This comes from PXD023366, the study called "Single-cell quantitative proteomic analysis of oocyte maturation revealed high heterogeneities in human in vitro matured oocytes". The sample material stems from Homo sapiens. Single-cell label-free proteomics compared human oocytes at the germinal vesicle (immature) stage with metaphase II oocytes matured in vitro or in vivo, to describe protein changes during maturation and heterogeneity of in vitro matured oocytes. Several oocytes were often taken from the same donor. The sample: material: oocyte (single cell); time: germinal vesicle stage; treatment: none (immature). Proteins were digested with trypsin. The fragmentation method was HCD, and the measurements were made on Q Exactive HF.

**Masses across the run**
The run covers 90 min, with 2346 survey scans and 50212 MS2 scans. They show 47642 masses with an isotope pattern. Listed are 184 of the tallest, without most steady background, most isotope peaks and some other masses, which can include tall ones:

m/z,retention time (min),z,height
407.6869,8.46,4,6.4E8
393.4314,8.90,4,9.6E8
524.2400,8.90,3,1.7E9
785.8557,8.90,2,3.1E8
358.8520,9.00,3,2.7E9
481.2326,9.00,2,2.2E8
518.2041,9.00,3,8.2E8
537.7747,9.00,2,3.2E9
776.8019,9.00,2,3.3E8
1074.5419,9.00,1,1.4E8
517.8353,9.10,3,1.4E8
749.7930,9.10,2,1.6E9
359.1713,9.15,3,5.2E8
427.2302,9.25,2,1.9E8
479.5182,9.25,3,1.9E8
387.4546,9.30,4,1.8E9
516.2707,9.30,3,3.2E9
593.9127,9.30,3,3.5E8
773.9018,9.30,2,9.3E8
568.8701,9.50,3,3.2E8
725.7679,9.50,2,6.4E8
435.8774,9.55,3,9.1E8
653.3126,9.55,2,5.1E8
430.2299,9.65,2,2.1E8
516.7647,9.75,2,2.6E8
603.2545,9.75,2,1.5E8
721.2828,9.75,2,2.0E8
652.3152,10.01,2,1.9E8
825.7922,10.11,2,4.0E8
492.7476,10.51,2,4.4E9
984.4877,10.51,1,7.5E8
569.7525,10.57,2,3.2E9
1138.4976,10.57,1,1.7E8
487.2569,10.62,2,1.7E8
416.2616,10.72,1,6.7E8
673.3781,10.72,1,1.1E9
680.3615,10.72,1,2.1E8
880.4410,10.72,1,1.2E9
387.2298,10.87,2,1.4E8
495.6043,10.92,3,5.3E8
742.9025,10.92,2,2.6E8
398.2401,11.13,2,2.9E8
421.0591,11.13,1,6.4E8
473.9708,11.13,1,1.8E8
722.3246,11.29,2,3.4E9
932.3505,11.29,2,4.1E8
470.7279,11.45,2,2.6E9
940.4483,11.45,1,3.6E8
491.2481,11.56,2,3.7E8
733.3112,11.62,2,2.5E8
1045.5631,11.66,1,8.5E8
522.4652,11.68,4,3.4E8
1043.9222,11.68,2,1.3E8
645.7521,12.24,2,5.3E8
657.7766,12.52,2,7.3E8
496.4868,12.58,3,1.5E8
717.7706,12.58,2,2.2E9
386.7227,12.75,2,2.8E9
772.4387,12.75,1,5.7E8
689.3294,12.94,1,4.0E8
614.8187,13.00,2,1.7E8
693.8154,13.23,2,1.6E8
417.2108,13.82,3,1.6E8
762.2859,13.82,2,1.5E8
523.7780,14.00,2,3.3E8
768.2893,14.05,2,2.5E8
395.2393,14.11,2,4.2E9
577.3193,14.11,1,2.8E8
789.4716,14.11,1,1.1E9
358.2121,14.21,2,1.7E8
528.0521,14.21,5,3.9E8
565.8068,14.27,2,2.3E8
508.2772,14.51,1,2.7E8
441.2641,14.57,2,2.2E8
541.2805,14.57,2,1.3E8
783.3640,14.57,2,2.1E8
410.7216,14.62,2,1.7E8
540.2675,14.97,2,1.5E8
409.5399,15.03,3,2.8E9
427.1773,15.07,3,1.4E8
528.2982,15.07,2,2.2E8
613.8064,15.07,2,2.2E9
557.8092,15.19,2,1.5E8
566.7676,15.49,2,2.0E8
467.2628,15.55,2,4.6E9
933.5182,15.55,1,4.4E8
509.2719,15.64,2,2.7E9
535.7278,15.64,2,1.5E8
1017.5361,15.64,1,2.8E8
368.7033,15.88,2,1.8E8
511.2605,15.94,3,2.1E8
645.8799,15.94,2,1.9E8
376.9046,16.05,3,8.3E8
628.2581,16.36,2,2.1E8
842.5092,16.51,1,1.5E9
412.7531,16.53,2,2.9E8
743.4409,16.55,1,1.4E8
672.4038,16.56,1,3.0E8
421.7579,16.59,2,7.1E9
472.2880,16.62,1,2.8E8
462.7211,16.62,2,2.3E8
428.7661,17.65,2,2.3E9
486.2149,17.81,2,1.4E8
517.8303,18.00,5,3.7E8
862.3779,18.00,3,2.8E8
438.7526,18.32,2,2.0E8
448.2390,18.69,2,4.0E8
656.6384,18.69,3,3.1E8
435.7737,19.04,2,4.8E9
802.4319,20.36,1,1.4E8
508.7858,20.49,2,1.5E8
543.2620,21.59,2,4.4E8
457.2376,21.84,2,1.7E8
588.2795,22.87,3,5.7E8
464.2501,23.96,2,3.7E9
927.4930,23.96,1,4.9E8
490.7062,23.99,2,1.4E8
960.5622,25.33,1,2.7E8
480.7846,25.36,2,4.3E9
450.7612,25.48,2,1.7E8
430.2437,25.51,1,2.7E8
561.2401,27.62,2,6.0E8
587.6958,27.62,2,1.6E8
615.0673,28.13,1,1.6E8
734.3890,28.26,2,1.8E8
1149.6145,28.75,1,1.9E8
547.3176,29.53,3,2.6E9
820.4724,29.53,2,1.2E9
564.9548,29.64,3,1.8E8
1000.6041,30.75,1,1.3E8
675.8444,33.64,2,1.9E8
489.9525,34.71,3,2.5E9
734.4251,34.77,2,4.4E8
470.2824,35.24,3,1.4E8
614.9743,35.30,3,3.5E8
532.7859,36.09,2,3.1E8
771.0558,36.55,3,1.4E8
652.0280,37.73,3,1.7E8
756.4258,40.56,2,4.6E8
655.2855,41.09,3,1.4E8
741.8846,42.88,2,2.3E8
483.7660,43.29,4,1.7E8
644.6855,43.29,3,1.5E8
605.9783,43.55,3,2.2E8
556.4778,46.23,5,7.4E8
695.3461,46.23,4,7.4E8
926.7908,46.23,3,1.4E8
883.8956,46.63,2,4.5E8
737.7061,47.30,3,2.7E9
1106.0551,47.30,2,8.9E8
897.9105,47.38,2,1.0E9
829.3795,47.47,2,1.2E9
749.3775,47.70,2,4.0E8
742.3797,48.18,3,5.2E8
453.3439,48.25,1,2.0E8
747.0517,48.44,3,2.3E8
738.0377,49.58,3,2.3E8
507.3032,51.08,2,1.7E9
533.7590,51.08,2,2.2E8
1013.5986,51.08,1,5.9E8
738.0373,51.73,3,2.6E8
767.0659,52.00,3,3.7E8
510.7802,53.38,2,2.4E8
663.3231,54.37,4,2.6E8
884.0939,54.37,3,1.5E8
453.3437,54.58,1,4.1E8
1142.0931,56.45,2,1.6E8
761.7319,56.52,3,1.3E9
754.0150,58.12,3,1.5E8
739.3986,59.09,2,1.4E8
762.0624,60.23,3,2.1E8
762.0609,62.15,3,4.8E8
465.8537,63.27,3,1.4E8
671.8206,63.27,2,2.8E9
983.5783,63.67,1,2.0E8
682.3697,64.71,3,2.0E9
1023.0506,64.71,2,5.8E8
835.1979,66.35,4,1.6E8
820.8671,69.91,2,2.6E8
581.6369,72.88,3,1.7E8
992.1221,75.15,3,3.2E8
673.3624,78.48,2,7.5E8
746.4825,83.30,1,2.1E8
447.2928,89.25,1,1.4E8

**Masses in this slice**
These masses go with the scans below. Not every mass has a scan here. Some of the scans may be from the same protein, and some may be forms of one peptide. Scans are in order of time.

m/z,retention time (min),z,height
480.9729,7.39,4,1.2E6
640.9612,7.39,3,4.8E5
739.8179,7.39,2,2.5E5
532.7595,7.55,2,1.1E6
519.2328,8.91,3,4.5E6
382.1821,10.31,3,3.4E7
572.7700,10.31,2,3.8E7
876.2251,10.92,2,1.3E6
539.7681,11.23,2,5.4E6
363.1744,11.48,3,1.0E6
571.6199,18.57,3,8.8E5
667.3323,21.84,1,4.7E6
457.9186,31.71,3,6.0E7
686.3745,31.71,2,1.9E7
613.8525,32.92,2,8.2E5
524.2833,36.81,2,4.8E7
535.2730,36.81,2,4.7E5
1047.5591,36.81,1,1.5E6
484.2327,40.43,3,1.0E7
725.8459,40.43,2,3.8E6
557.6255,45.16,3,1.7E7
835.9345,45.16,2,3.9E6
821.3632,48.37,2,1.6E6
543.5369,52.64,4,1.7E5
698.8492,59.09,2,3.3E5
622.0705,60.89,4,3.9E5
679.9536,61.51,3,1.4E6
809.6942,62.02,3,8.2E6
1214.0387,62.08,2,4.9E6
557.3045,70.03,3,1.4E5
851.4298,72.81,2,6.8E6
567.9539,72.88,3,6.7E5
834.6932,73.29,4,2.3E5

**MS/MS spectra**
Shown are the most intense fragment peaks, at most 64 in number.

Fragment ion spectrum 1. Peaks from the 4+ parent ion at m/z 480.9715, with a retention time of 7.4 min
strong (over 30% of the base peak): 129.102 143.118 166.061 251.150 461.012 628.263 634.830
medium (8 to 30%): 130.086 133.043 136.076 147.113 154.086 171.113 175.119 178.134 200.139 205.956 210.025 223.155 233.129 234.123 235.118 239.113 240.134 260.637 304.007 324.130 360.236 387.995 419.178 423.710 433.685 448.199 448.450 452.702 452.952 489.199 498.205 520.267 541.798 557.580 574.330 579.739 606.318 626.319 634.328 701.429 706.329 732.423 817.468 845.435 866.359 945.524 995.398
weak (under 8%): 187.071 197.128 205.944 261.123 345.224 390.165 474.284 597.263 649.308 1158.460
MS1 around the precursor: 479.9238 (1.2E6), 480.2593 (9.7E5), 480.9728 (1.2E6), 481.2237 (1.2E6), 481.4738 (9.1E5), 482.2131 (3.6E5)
Marked peaks: y1 at 175.119, y3 at 360.236, y4 at 520.267, y4²⁺ at 260.637, y5 at 649.308, y6 at 706.329, y7 at 866.359, y7²⁺ at 433.685, y8 at 995.398, y8²⁺ at 498.205, y9 at 1158.460, y9²⁺ at 579.739, y10²⁺ at 628.263, y10³⁺ at 419.178, y14³⁺ at 557.580, y15⁴⁺ at 452.702, b2 at 251.150, y8-H2O²⁺ at 489.199, a2 at 223.155, PYE internal at 390.165, imm C(cam) at 133.043, imm Y at 136.076, y15⁴⁺ isotope at 452.952
Assignment: IHTGEKPYEC[+57.0215]GEC[+57.0215]GKR (prob. 99%)
Source protein: Zinc finger protein 840 (ZNF840P, A6NDX5)

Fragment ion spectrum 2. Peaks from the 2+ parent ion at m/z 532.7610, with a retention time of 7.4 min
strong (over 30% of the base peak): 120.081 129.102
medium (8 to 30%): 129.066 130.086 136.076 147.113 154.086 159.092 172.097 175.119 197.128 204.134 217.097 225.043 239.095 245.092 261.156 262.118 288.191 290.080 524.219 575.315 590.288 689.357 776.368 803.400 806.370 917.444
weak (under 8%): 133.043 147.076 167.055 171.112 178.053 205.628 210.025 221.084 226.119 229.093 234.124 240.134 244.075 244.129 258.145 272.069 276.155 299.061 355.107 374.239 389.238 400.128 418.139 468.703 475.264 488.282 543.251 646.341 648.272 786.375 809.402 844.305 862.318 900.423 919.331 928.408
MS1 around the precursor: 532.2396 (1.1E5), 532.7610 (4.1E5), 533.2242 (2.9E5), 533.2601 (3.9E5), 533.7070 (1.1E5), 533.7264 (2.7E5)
Marked peaks: y1 at 147.113, y2 at 261.156, y3 at 374.239, y4 at 488.282, y5 at 575.315, y6 at 689.357, y7 at 803.400, y8 at 917.444, b2 at 262.118, y1-H2O at 129.102, y1-NH3 at 130.086, y2-NH3 at 244.129, y7-NH3 at 786.375, y8-NH3 at 900.423, b2-NH3 at 245.092, a2 at 234.124, imm F at 120.081
Assignment: FNNNSNLNK (prob. 99%)
Source protein: Zinc finger protein 840 (ZNF840P, A6NDX5)

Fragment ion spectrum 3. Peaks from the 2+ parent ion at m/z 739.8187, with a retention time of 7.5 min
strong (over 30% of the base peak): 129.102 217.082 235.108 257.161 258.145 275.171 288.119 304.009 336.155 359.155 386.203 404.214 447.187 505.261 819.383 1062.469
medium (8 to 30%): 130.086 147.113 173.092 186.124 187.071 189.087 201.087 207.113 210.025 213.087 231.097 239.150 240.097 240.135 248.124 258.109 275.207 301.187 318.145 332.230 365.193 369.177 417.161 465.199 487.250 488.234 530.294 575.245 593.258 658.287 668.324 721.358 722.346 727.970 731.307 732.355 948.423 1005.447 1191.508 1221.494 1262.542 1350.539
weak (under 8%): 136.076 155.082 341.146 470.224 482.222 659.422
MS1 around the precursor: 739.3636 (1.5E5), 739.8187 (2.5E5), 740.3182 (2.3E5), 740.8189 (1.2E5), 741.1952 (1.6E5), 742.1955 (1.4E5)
Marked peaks: y1 at 147.113, y3 at 301.187, y5 at 530.294, y7 at 732.355, y8 at 819.383, y9 at 948.423, y10 at 1005.447, y11 at 1062.469, y12 at 1191.508, y13 at 1262.542, b2 at 217.082, b3 at 288.119, b4 at 417.161, y1-H2O at 129.102, y1-NH3 at 130.086, a2 at 189.087, precursor-NH3²⁺ at 731.307, AEG-H2O internal at 240.097, AEG internal at 258.109
Assignment: SEAEGGESSDTQGPK (prob. 99%)
Source protein: Probable ATP-dependent RNA helicase DDX4 (DDX4, Q9NQI0)

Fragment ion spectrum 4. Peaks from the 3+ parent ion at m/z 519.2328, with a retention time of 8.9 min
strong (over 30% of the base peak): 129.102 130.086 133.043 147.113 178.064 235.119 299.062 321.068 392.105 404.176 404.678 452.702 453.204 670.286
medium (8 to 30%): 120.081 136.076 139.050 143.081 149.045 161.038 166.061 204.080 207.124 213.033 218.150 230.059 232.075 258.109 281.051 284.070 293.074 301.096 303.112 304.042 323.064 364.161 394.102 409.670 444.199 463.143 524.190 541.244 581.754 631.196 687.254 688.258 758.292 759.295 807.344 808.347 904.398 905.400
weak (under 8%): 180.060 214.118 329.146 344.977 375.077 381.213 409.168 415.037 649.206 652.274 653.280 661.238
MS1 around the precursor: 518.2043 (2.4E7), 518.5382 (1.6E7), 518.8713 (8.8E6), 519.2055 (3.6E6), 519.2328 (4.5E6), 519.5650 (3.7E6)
Marked peaks: -
Assignment: not identified

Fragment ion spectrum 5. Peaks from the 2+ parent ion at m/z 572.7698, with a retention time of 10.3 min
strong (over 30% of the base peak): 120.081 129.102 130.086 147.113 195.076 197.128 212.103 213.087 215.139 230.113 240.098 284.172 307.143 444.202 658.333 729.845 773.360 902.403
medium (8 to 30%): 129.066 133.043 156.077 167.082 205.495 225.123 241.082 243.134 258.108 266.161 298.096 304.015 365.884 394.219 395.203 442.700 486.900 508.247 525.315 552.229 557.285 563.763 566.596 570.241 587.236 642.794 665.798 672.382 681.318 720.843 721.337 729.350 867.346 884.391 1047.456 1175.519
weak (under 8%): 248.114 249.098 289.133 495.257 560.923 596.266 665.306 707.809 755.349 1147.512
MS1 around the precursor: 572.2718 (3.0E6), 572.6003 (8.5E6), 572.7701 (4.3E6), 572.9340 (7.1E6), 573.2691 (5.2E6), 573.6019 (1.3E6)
Marked peaks: y1 at 147.113, y2 at 307.143, y3 at 444.202, y4 at 557.285, y5 at 658.333, y6 at 773.360, y7 at 902.403, y8²⁺ at 508.247, b2 at 243.134, y1-H2O at 129.102, y1-NH3 at 130.086, y2-H2O at 289.133, y6-H2O at 755.349, y7-H2O at 884.391, y7-H2O²⁺ at 442.700, b2-H2O at 225.123, b5-H2O at 570.241, a2 at 215.139, precursor-H2O²⁺ at 563.763, imm C(cam) at 133.043
Assignment: ELEDTLHC[+57.0215]K (prob. 99%)
Source protein: NACHT, LRR and PYD domains-containing protein 13 (NLRP13, Q86W25)

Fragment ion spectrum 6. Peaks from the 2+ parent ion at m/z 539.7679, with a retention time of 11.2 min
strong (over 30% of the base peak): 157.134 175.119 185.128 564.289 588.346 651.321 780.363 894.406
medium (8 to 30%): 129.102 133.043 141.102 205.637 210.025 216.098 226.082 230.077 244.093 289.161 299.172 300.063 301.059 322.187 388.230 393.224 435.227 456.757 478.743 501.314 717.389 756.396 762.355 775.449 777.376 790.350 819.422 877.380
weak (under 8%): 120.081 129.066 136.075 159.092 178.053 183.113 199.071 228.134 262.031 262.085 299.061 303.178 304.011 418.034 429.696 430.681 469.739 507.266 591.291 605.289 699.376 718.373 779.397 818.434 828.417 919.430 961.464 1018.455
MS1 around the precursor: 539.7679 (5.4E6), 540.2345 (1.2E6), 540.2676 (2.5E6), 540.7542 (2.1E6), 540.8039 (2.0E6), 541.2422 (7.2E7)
Marked peaks: y1 at 175.119, y2 at 322.187, y3 at 393.224, y4 at 507.266, y5 at 564.289, y6 at 651.321, y7 at 780.363, y8 at 894.406, b2 at 185.128, b3 at 299.172, y7-H2O at 762.355, y8-NH3 at 877.380, a2 at 157.134, NE-CO internal at 216.098, NE-H2O internal at 226.082, LN internal at 228.134, NE internal at 244.093, imm F at 120.081
Assignment: ALNESGNAFR (prob. 99%)
Source protein: Zinc finger protein 840 (ZNF840P, A6NDX5)

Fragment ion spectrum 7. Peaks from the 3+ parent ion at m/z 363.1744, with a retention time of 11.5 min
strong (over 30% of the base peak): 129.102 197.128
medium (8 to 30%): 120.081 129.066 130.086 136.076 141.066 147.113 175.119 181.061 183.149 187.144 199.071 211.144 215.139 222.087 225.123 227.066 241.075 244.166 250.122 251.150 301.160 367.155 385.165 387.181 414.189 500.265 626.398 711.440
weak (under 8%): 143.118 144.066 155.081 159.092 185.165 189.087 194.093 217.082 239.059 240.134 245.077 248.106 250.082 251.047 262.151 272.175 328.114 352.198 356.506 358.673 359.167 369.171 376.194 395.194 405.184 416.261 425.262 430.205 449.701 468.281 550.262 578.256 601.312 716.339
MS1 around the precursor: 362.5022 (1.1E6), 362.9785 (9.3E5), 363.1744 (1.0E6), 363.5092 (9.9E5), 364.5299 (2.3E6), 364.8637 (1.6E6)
Relative to scan 5, this peptide measures about 57.02 Da lighter. Recurring here: that scan's y1. Moved by the same mass: scan 5's y2 to 250.122, y3 to 387.181, y4 to 500.265, y5 to 601.312, y6 to 716.339.
Marked peaks: y1 at 147.113, y2 at 250.122, y3 at 387.181, y3²⁺ at 194.093, y4 at 500.265, y5 at 601.312, y5²⁺ at 301.160, y6 at 716.339, y6²⁺ at 358.673, y1-H2O at 129.102, y1-NH3 at 130.086, y3-H2O at 369.171, y7-H2O²⁺ at 414.189, b2-H2O at 225.123, a2 at 215.139, TLH internal at 352.198
Assignment: ELEDTLHCK (prob. 99%)
Source protein: NACHT, LRR and PYD domains-containing protein 13 (NLRP13, Q86W25)

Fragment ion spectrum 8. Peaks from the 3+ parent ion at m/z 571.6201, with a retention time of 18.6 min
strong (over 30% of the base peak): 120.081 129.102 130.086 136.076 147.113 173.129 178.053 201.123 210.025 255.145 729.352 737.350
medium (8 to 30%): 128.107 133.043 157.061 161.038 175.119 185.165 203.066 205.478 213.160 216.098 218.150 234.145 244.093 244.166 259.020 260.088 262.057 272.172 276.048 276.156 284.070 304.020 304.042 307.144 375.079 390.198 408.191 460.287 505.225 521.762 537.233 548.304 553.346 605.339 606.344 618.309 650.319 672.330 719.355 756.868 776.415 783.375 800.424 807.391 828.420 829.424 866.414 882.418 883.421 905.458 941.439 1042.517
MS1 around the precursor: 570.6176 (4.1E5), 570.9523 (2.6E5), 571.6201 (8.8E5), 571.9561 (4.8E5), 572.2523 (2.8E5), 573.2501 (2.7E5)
Marked peaks: y1 at 147.113, y2 at 234.145, y5 at 548.304, y7 at 776.415, y8 at 905.458, y9 at 1042.517, y9²⁺ at 521.762, y13²⁺ at 756.868, y14²⁺ at 807.391, b2 at 201.123, y1-H2O at 129.102, y1-NH3 at 130.086, a2 at 173.129
Assignment: VTNENLHELDLSNSK (prob. 99%)
Source protein: NACHT, LRR and PYD domains-containing protein 13 (NLRP13, Q86W25)

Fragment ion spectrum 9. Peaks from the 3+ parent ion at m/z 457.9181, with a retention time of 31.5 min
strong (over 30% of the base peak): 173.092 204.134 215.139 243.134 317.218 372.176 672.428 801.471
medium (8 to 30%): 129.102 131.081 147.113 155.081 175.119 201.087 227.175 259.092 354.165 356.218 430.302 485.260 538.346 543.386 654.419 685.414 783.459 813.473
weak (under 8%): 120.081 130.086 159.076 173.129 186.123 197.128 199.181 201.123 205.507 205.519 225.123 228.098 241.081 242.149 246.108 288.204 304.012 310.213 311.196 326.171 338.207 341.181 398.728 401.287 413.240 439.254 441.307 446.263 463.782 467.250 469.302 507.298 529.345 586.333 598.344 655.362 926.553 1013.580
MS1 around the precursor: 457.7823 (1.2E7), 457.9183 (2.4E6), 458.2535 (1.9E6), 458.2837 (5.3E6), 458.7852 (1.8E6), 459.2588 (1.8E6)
Marked peaks: y1 at 175.119, y2 at 288.204, y3 at 401.287, y4 at 538.346, y5 at 685.414, y6 at 813.473, y7 at 926.553, y7²⁺ at 463.782, y8 at 1013.580, y8²⁺ at 507.298, y10²⁺ at 586.333, b2 at 201.087, y6-NH3²⁺ at 398.728, a2 at 173.092, imm F at 120.081
Assignment: AESASLQFHILR (prob. 99%)
Source protein: NACHT, LRR and PYD domains-containing protein 13 (NLRP13, Q86W25)
Probable second peptide in the scan: IEELILGK/2 at m/z 457.78, with y1 at 147.113, y2 at 204.134, b2 at 243.134, y3 at 317.218, b3 at 372.176, y4 at 430.302, b4 at 485.260, y5 at 543.386, b5 at 598.344, y6 at 672.428, y7 at 801.471

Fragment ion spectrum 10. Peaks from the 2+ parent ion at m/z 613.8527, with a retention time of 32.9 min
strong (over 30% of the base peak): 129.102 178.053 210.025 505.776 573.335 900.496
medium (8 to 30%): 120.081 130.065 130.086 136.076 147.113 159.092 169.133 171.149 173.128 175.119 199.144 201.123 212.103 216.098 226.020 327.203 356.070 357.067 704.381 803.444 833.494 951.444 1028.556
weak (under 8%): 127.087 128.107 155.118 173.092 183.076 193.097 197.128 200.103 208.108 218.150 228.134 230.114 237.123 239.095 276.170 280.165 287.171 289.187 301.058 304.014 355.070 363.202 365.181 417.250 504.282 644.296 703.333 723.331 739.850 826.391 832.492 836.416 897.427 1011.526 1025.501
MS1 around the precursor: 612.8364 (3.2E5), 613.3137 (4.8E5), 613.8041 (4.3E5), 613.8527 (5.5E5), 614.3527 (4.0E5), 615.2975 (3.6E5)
Marked peaks: y1 at 175.119, y5 at 573.335, y5²⁺ at 287.171, y6 at 704.381, y7 at 803.444, y8 at 900.496, y9 at 1028.556, b2 at 199.144, b3 at 327.203, y9-NH3 at 1011.526, y9-H2O²⁺ at 505.776, a2 at 171.149
Assignment: VVQPVMPTSLR (prob. 99%)
Source protein: Disks large-associated protein 5 (DLGAP5, Q15398)

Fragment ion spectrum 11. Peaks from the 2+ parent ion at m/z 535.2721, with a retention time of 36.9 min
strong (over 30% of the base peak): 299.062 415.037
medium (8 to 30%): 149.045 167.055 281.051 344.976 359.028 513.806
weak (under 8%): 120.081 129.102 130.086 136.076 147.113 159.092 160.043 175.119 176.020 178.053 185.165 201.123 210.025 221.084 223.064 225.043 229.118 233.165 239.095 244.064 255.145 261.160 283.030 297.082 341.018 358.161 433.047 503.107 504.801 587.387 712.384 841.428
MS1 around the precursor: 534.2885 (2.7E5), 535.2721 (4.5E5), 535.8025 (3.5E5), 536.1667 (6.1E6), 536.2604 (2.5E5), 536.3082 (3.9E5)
Marked peaks: y1 at 147.113, y6 at 712.384, y7 at 841.428, b2 at 229.118, b3 at 358.161, y1-H2O at 129.102, y1-NH3 at 130.086, a2 at 201.123
Assignment: DLEILETSK, carrying a sodium ion in place of a proton (+21.982 Da) at an undetermined site (prob. 40%) / something else (prob. 60%)
Source protein: NACHT, LRR and PYD domains-containing protein 13 (NLRP13, Q86W25), if the peptide is right

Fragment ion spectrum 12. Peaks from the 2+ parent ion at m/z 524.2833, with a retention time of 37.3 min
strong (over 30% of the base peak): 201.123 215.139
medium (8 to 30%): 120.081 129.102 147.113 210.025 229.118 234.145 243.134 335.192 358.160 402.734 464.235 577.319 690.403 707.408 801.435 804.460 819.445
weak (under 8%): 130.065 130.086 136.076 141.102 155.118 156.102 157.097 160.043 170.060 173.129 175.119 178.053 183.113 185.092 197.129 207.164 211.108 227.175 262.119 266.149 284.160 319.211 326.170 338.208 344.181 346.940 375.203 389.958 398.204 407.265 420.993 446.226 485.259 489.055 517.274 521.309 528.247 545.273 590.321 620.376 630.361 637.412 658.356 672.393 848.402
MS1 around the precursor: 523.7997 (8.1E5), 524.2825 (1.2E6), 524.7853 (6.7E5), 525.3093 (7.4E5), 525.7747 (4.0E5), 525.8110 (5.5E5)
Marked peaks: y1 at 147.113, y2 at 234.145, y3 at 335.192, y4 at 464.235, y5 at 577.319, y6 at 690.403, y7 at 819.445, b2 at 229.118, b3 at 358.160, y1-H2O at 129.102, y1-NH3 at 130.086, y4-H2O at 446.226, y6-H2O at 672.393, y7-H2O at 801.435, b2-H2O at 211.108, a2 at 201.123, LE-CO internal at 215.139, IL internal at 227.175, LE internal at 243.134, LET-H2O internal at 326.170, LET internal at 344.181, EILE internal at 485.259
Assignment: DLEILETSK (prob. 99%)
Source protein: NACHT, LRR and PYD domains-containing protein 13 (NLRP13, Q86W25)

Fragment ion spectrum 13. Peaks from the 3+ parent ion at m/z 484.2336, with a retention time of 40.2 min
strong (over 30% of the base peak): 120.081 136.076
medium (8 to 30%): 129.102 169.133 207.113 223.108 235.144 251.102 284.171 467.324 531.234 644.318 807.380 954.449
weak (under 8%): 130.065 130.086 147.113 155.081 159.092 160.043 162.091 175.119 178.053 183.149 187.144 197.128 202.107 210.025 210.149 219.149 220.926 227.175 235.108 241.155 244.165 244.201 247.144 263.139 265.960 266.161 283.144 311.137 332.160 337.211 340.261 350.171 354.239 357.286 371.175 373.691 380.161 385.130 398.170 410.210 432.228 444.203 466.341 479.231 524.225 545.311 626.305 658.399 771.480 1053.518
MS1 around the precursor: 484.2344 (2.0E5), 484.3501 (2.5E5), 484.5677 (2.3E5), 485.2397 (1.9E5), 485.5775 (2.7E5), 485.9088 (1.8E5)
Marked peaks: y1 at 147.113, y2 at 284.171, y3 at 444.203, y4 at 531.234, y7 at 954.449, y8 at 1053.518, b2 at 235.108, b3 at 398.170, y1-H2O at 129.102, y1-NH3 at 130.086, y2-H2O at 266.161, b3-H2O at 380.161, b4-H2O at 479.231, a2 at 207.113, VF-CO internal at 219.149, SY-CO internal at 223.108, YV-CO internal at 235.144, VF internal at 247.144, SY internal at 251.102, YV internal at 263.139, FY-CO internal at 283.144, FY internal at 311.137, SYV-H2O internal at 332.160, SYV internal at 350.171, SC[+57.0215]H internal at 385.130, YVF internal at 410.210, imm F at 120.081, imm Y at 136.076
Assignment: FSYVFYLSC[+57.0215]HK (prob. 99%)
Source protein: NACHT, LRR and PYD domains-containing protein 13 (NLRP13, Q86W25)

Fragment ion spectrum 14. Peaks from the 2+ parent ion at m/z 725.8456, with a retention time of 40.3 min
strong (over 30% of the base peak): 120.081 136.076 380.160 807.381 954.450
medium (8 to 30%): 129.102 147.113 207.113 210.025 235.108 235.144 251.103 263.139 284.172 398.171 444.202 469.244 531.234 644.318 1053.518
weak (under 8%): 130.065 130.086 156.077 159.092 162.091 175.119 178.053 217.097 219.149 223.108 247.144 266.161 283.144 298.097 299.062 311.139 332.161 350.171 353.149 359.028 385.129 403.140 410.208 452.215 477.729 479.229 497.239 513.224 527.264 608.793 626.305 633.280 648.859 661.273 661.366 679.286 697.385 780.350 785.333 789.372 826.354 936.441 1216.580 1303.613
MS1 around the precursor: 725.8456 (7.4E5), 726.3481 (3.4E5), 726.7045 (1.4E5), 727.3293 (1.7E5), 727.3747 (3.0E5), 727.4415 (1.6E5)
Same neutral mass as scan 13, in a different charge state and at about the same time. Recurring here: scan 13's b2, b3, y1, y2, y3, y4, y7 and y8.
Marked peaks: y1 at 147.113, y2 at 284.172, y3 at 444.202, y4 at 531.234, y7 at 954.450, y7²⁺ at 477.729, y8 at 1053.518, y8²⁺ at 527.264, y9 at 1216.580, y9²⁺ at 608.793, y10 at 1303.613, b2 at 235.108, b3 at 398.171, b4 at 497.239, y1-H2O at 129.102, y1-NH3 at 130.086, y2-H2O at 266.161, y4-H2O at 513.224, y7-H2O at 936.441, b2-H2O at 217.097, b3-H2O at 380.160, b4-H2O at 479.229, a2 at 207.113, a4 at 469.244, VF-CO internal at 219.149, SY-CO internal at 223.108, YV-CO internal at 235.144, VF internal at 247.144, SY internal at 251.103, YV internal at 263.139, FY-CO internal at 283.144, C[+57.0215]H internal at 298.097, FY internal at 311.139, SYV-H2O internal at 332.161, SYV internal at 350.171, SC[+57.0215]H internal at 385.129, YVF internal at 410.208, imm F at 120.081, imm Y at 136.076
Assignment: FSYVFYLSC[+57.0215]HK (prob. 99%)
Source protein: NACHT, LRR and PYD domains-containing protein 13 (NLRP13, Q86W25)

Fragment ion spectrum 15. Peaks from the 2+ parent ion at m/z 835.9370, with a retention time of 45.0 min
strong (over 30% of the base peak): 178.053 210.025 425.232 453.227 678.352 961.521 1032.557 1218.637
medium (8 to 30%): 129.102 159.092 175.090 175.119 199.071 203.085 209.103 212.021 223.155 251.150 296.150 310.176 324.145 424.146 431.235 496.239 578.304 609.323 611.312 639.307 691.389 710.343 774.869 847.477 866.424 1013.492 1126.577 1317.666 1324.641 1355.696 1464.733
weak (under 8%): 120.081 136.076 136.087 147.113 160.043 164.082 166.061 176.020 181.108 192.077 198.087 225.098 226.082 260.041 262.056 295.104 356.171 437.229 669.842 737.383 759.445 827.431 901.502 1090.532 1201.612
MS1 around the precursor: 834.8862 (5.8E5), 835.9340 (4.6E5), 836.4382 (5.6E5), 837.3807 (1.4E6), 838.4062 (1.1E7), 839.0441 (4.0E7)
Marked peaks: y1 at 175.119, y3 at 431.235, y4 at 578.304, y5 at 691.389, y7 at 847.477, y8 at 961.521, y9 at 1032.557, y10 at 1218.637, y11 at 1355.696, y11²⁺ at 678.352, b2 at 203.085, b4 at 453.227, b5 at 639.307, b6 at 710.343, y10-NH3 at 1201.612, y11-NH3²⁺ at 669.842, a2 at 175.090, a4 at 425.232, a5 at 611.312, LH-CO internal at 223.155, LH internal at 251.150, HW-CO internal at 296.150, HW internal at 324.145, LHW internal at 437.229, imm F at 120.081, imm W at 159.092
Assignment: AMLHWANGVLFQQR (prob. 99%)
Source protein: NACHT, LRR and PYD domains-containing protein 13 (NLRP13, Q86W25)

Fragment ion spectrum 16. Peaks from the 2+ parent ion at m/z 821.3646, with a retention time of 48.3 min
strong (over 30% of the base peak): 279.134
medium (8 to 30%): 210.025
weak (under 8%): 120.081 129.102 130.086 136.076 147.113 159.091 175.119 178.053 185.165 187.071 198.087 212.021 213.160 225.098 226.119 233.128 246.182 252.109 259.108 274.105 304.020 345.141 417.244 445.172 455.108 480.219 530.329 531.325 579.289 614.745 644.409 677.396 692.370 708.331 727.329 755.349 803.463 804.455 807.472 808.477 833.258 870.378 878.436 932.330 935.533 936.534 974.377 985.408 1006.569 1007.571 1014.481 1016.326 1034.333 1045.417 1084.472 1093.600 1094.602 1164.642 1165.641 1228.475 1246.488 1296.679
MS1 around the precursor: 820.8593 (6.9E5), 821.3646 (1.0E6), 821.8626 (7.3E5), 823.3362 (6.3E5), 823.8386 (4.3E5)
Marked peaks: y1 at 175.119, y5 at 755.349, y6 at 870.378, y7 at 985.408, y8 at 1084.472, b2 at 259.108, b4 at 445.172, imm F at 120.081, imm Y at 136.076
Assignment: [-17.0265]-QFEGLVDDC[+57.0215]EYKR (prob. 90%)
Source protein: Disks large-associated protein 5 (DLGAP5, Q15398)

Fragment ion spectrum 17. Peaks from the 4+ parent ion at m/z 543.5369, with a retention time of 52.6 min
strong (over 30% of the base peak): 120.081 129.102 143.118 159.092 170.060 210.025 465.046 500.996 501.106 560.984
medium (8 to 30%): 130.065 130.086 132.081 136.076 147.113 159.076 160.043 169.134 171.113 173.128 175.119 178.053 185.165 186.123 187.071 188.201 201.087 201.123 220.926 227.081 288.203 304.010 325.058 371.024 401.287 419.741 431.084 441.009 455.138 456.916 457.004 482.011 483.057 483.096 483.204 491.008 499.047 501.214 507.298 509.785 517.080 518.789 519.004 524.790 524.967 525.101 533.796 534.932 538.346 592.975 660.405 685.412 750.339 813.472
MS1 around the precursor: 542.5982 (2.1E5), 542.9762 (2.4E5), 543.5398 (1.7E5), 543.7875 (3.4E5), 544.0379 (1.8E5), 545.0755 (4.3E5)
Against scan 9, this peptide measures about 799.39 Da heavier. Recurring here: scan 9's y1, y2, y3, y4, y5, y6 and y8²⁺.
Marked peaks: y1 at 175.119, y2 at 288.203, y3 at 401.287, y4 at 538.346, y5 at 685.412, y6 at 813.472, y8²⁺ at 507.298, imm F at 120.081, imm W at 159.092
Assignment: WGEELGKAESASLQFHILR (prob. 90%)
Source protein: NACHT, LRR and PYD domains-containing protein 13 (NLRP13, Q86W25)

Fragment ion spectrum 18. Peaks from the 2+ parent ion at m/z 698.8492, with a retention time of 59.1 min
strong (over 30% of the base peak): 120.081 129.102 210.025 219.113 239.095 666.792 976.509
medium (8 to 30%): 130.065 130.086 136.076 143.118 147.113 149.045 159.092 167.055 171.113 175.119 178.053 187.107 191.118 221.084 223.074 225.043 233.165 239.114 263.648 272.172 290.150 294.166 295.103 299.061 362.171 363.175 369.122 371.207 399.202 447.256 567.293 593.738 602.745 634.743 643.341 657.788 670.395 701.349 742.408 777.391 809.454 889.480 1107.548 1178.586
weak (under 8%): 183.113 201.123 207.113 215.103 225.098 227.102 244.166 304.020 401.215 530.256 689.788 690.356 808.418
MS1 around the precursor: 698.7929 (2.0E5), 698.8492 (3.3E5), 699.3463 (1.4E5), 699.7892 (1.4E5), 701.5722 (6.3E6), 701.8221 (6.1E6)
Marked peaks: y1 at 175.119, y2 at 272.172, y3 at 401.215, y4 at 530.256, y5 at 643.341, y6 at 742.408, y7 at 889.480, y8 at 976.509, y9 at 1107.548, y10 at 1178.586, b2 at 219.113, b3 at 290.150, a2 at 191.118, imm F at 120.081
Assignment: FAAMSFVLEEPR (prob. 99%)
Source protein: NACHT, LRR and PYD domains-containing protein 13 (NLRP13, Q86W25)

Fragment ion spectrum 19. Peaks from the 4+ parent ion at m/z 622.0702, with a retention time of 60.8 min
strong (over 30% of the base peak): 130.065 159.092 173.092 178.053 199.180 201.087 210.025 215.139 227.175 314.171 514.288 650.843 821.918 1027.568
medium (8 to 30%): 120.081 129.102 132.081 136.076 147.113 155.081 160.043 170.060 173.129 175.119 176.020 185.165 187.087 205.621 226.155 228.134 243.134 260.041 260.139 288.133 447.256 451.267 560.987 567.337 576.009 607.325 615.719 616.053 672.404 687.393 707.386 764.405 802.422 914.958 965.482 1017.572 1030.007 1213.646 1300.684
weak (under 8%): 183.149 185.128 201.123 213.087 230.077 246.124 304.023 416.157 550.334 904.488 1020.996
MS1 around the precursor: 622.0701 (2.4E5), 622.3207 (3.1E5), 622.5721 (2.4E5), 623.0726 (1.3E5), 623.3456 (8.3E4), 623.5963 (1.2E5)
Marked peaks: y1 at 175.119, y3 at 451.267, y4 at 550.334, y5 at 687.393, y6 at 802.422, y8 at 1027.568, y8²⁺ at 514.288, y9 at 1213.646, y9²⁺ at 607.325, y10 at 1300.684, y10²⁺ at 650.843, y11²⁺ at 707.386, y12²⁺ at 764.405, y13²⁺ at 821.918, y14²⁺ at 914.958, y15²⁺ at 965.482, y16²⁺ at 1030.007, b2 at 201.087, b3 at 314.171, y16-H2O²⁺ at 1020.996, a2 at 173.092, IS-CO internal at 173.129, LL-CO internal at 199.180, IS internal at 201.123, EL-CO internal at 215.139, PK internal at 226.155, LL internal at 227.175, NI internal at 228.134, DN internal at 230.077, EL internal at 243.134, TW-CO internal at 260.139, TW internal at 288.133, WDN internal at 416.157, imm Y at 136.076, imm W at 159.092
Assignment: AELLETWDNISWPKDHVYIR (prob. 99%)
Source protein: NACHT, LRR and PYD domains-containing protein 13 (NLRP13, Q86W25)

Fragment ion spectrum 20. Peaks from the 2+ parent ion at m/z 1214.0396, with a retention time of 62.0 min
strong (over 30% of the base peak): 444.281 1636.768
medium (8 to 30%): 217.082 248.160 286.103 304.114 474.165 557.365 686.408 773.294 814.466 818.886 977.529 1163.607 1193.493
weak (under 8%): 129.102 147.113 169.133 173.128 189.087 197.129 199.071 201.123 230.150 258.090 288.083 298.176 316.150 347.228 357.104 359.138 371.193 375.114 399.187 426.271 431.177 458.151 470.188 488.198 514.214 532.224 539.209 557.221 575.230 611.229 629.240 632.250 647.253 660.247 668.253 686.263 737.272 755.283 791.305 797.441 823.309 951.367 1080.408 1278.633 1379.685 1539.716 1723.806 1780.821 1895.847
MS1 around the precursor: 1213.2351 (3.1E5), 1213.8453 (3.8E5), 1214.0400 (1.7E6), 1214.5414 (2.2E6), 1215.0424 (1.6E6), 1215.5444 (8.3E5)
Marked peaks: y1 at 147.113, y2 at 248.160, y3 at 347.228, y4 at 444.281, y5 at 557.365, y6 at 686.408, y7 at 814.466, y8 at 977.529, y9 at 1163.607, y10 at 1278.633, y11 at 1379.685, y12 at 1539.716, y13 at 1636.768, y13²⁺ at 818.886, y14 at 1723.806, y15 at 1780.821, y16 at 1895.847, b2 at 217.082, b3 at 304.114, b5 at 532.224, b6 at 647.253, b8 at 791.305, y1-H2O at 129.102, y2-H2O at 230.150, y4-H2O at 426.271, y7-NH3 at 797.441, b2-H2O at 199.071, b3-H2O at 286.103, b4-H2O at 399.187, b5-H2O at 514.214, b6-H2O at 629.240, b7-H2O at 686.263, b8-H2O at 773.294, a2 at 189.087, PV-CO internal at 169.133, SL-CO internal at 173.128, PV internal at 197.129, SL internal at 201.123, PC[+57.0215] internal at 258.090, DDG internal at 288.083, PVT internal at 298.176, SLD internal at 316.150, PC[+57.0215]T internal at 359.138, QEL internal at 371.193, DDGS internal at 375.114, SLDD internal at 431.177, PC[+57.0215]TD internal at 474.165, PC[+57.0215]TDW internal at 660.247, PC[+57.0215]TDWY internal at 823.309
Assignment: SESLDDGSPC[+57.0215]TDWYQELPVTK (prob. 99%)
Source protein: NACHT, LRR and PYD domains-containing protein 13 (NLRP13, Q86W25)

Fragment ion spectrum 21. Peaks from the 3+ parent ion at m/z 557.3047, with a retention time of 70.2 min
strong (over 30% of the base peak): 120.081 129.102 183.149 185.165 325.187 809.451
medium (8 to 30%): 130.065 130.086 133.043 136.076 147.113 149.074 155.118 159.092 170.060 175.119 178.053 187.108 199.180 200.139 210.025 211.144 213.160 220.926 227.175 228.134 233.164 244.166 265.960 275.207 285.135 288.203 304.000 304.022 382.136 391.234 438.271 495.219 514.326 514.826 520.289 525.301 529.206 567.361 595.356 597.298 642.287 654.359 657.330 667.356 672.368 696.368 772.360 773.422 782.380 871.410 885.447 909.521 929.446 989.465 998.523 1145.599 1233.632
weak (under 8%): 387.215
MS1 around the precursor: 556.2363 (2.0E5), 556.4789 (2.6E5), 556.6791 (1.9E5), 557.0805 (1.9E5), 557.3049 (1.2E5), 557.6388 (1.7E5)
Marked peaks: y1 at 147.113, y2 at 244.166, y3 at 391.234, y5 at 657.330, y6 at 772.360, y7 at 885.447, y8 at 998.523, y9 at 1145.599, b2 at 211.144, b3 at 325.187, b4 at 438.271, b5 at 525.301, b6 at 672.368, y1-H2O at 129.102, y1-NH3 at 130.086, b6-H2O at 654.359, a2 at 183.149, DEH internal at 382.136, LDEH internal at 495.219, DEHF internal at 529.206, imm F at 120.081
Assignment: PLNLSFLLDEHFPK (prob. 99%)
Source protein: NACHT, LRR and PYD domains-containing protein 13 (NLRP13, Q86W25)

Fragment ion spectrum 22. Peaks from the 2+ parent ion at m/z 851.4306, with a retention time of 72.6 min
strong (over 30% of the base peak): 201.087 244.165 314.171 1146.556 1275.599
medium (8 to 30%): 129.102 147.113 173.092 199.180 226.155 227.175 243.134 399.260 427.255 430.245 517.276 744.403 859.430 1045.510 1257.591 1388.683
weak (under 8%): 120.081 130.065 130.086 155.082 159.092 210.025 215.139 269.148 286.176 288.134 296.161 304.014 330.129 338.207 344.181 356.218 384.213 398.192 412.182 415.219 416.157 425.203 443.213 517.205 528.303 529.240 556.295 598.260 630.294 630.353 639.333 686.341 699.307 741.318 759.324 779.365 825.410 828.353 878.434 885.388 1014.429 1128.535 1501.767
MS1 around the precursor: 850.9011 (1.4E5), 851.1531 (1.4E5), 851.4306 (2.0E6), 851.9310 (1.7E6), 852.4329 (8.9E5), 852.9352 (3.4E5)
Compared with scan 19, this peptide measures about 783.41 Da lighter. Recurring here: scan 19's b2 and b3. Moved by the same mass: that scan's y8 to 244.165 (y2 here), y9 to 430.245 (y3 here), y10 to 517.276 (y4 here).
Marked peaks: y1 at 147.113, y2 at 244.165, y3 at 430.245, y4 at 517.276, y6 at 744.403, y7 at 859.430, y8 at 1045.510, y9 at 1146.556, y10 at 1275.599, y11 at 1388.683, y12 at 1501.767, b2 at 201.087, b3 at 314.171, b4 at 427.255, b5 at 556.295, y1-H2O at 129.102, y1-NH3 at 130.086, y2-H2O at 226.155, y10-H2O at 1257.591, b3-H2O at 296.161, b6-H2O at 639.333, b7-H2O at 825.410, a2 at 173.092, a3 at 286.176, a4 at 399.260, a5 at 528.303, LL-CO internal at 199.180, EL-CO internal at 215.139, LL internal at 227.175, EL internal at 243.134, TW internal at 288.134, ELL-H2O internal at 338.207, LET internal at 344.181, ELL internal at 356.218, WDN internal at 416.157, TWDN internal at 517.205, WDNI internal at 529.240, imm W at 159.092
Assignment: AELLETWDNISWPK (prob. 99%)
Source protein: NACHT, LRR and PYD domains-containing protein 13 (NLRP13, Q86W25)

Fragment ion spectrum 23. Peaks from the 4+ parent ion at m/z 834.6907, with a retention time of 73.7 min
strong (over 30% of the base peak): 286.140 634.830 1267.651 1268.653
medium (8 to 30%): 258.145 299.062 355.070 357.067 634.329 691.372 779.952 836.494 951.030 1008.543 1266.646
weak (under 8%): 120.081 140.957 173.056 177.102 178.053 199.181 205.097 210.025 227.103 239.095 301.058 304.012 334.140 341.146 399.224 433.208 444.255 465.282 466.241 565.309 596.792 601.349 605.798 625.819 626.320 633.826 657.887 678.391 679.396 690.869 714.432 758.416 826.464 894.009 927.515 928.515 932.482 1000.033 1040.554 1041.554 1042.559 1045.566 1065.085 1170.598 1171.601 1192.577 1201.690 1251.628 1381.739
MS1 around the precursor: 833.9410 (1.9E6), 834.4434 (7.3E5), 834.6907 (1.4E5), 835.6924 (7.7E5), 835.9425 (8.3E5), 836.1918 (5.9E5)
Marked peaks: -
Assignment: none found

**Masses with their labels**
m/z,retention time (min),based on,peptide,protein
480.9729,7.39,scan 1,IHTGEKPYEC[+57.0215]GEC[+57.0215]GKR,ZNF840P
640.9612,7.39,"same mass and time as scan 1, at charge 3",IHTGEKPYEC[+57.0215]GEC[+57.0215]GKR,ZNF840P
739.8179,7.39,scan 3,SEAEGGESSDTQGPK,DDX4
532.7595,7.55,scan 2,FNNNSNLNK,ZNF840P
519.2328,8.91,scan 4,unknown,-
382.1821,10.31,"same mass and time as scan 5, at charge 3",ELEDTLHC[+57.0215]K,NLRP13
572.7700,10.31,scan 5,ELEDTLHC[+57.0215]K,NLRP13
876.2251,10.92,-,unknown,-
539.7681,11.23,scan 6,ALNESGNAFR,ZNF840P
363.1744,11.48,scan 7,ELEDTLHCK,NLRP13
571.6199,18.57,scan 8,VTNENLHELDLSNSK,NLRP13
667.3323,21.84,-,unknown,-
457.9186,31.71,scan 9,AESASLQFHILR,NLRP13
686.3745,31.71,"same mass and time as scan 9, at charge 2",AESASLQFHILR,NLRP13
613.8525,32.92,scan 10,VVQPVMPTSLR,DLGAP5
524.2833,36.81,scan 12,DLEILETSK,NLRP13
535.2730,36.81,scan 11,DLEILETSK with a sodium ion in place of a proton (+21.982 Da) (unlocalised) (only a guess),"NLRP13, if the peptide is right"
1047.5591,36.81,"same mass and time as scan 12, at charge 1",DLEILETSK,NLRP13
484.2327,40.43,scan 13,FSYVFYLSC[+57.0215]HK,NLRP13
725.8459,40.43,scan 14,FSYVFYLSC[+57.0215]HK,NLRP13
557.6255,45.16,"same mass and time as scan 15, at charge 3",AMLHWANGVLFQQR,NLRP13
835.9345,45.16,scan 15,AMLHWANGVLFQQR,NLRP13
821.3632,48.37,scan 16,[-17.0265]-QFEGLVDDC[+57.0215]EYKR,DLGAP5
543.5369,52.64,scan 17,WGEELGKAESASLQFHILR,NLRP13
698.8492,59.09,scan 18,FAAMSFVLEEPR,NLRP13
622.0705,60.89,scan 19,AELLETWDNISWPKDHVYIR,NLRP13
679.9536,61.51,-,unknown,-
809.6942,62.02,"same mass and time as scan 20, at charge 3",SESLDDGSPC[+57.0215]TDWYQELPVTK,NLRP13
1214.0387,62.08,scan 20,SESLDDGSPC[+57.0215]TDWYQELPVTK,NLRP13
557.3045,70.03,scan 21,PLNLSFLLDEHFPK,NLRP13
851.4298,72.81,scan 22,AELLETWDNISWPK,NLRP13
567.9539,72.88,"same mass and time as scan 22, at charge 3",AELLETWDNISWPK,NLRP13
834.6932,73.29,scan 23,unknown,-

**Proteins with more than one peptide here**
- Scans 1, 2 and 6: 3 peptides of Zinc finger protein 840 (ZNF840P, A6NDX5). These scans cover residues 124-133 and 466-490 of its 716 residues.
- Scans 5, 7, 8, 9, 12, 13, 14, 15, 17, 18, 19, 20, 21 and 22: 12 peptides of NACHT, LRR and PYD domains-containing protein 13 (NLRP13, Q86W25). These scans cover residues 65-78, 186-205, 248-272, 323-343, 543-554, 599-607, 619-637, 699-707 and 723-737 of its 1043 residues. Scan 11 may belong here too.
- Scans 10 and 16: 2 peptides of Disks large-associated protein 5 (DLGAP5, Q15398). These scans cover residues 194-204 and 484-496 of its 846 residues.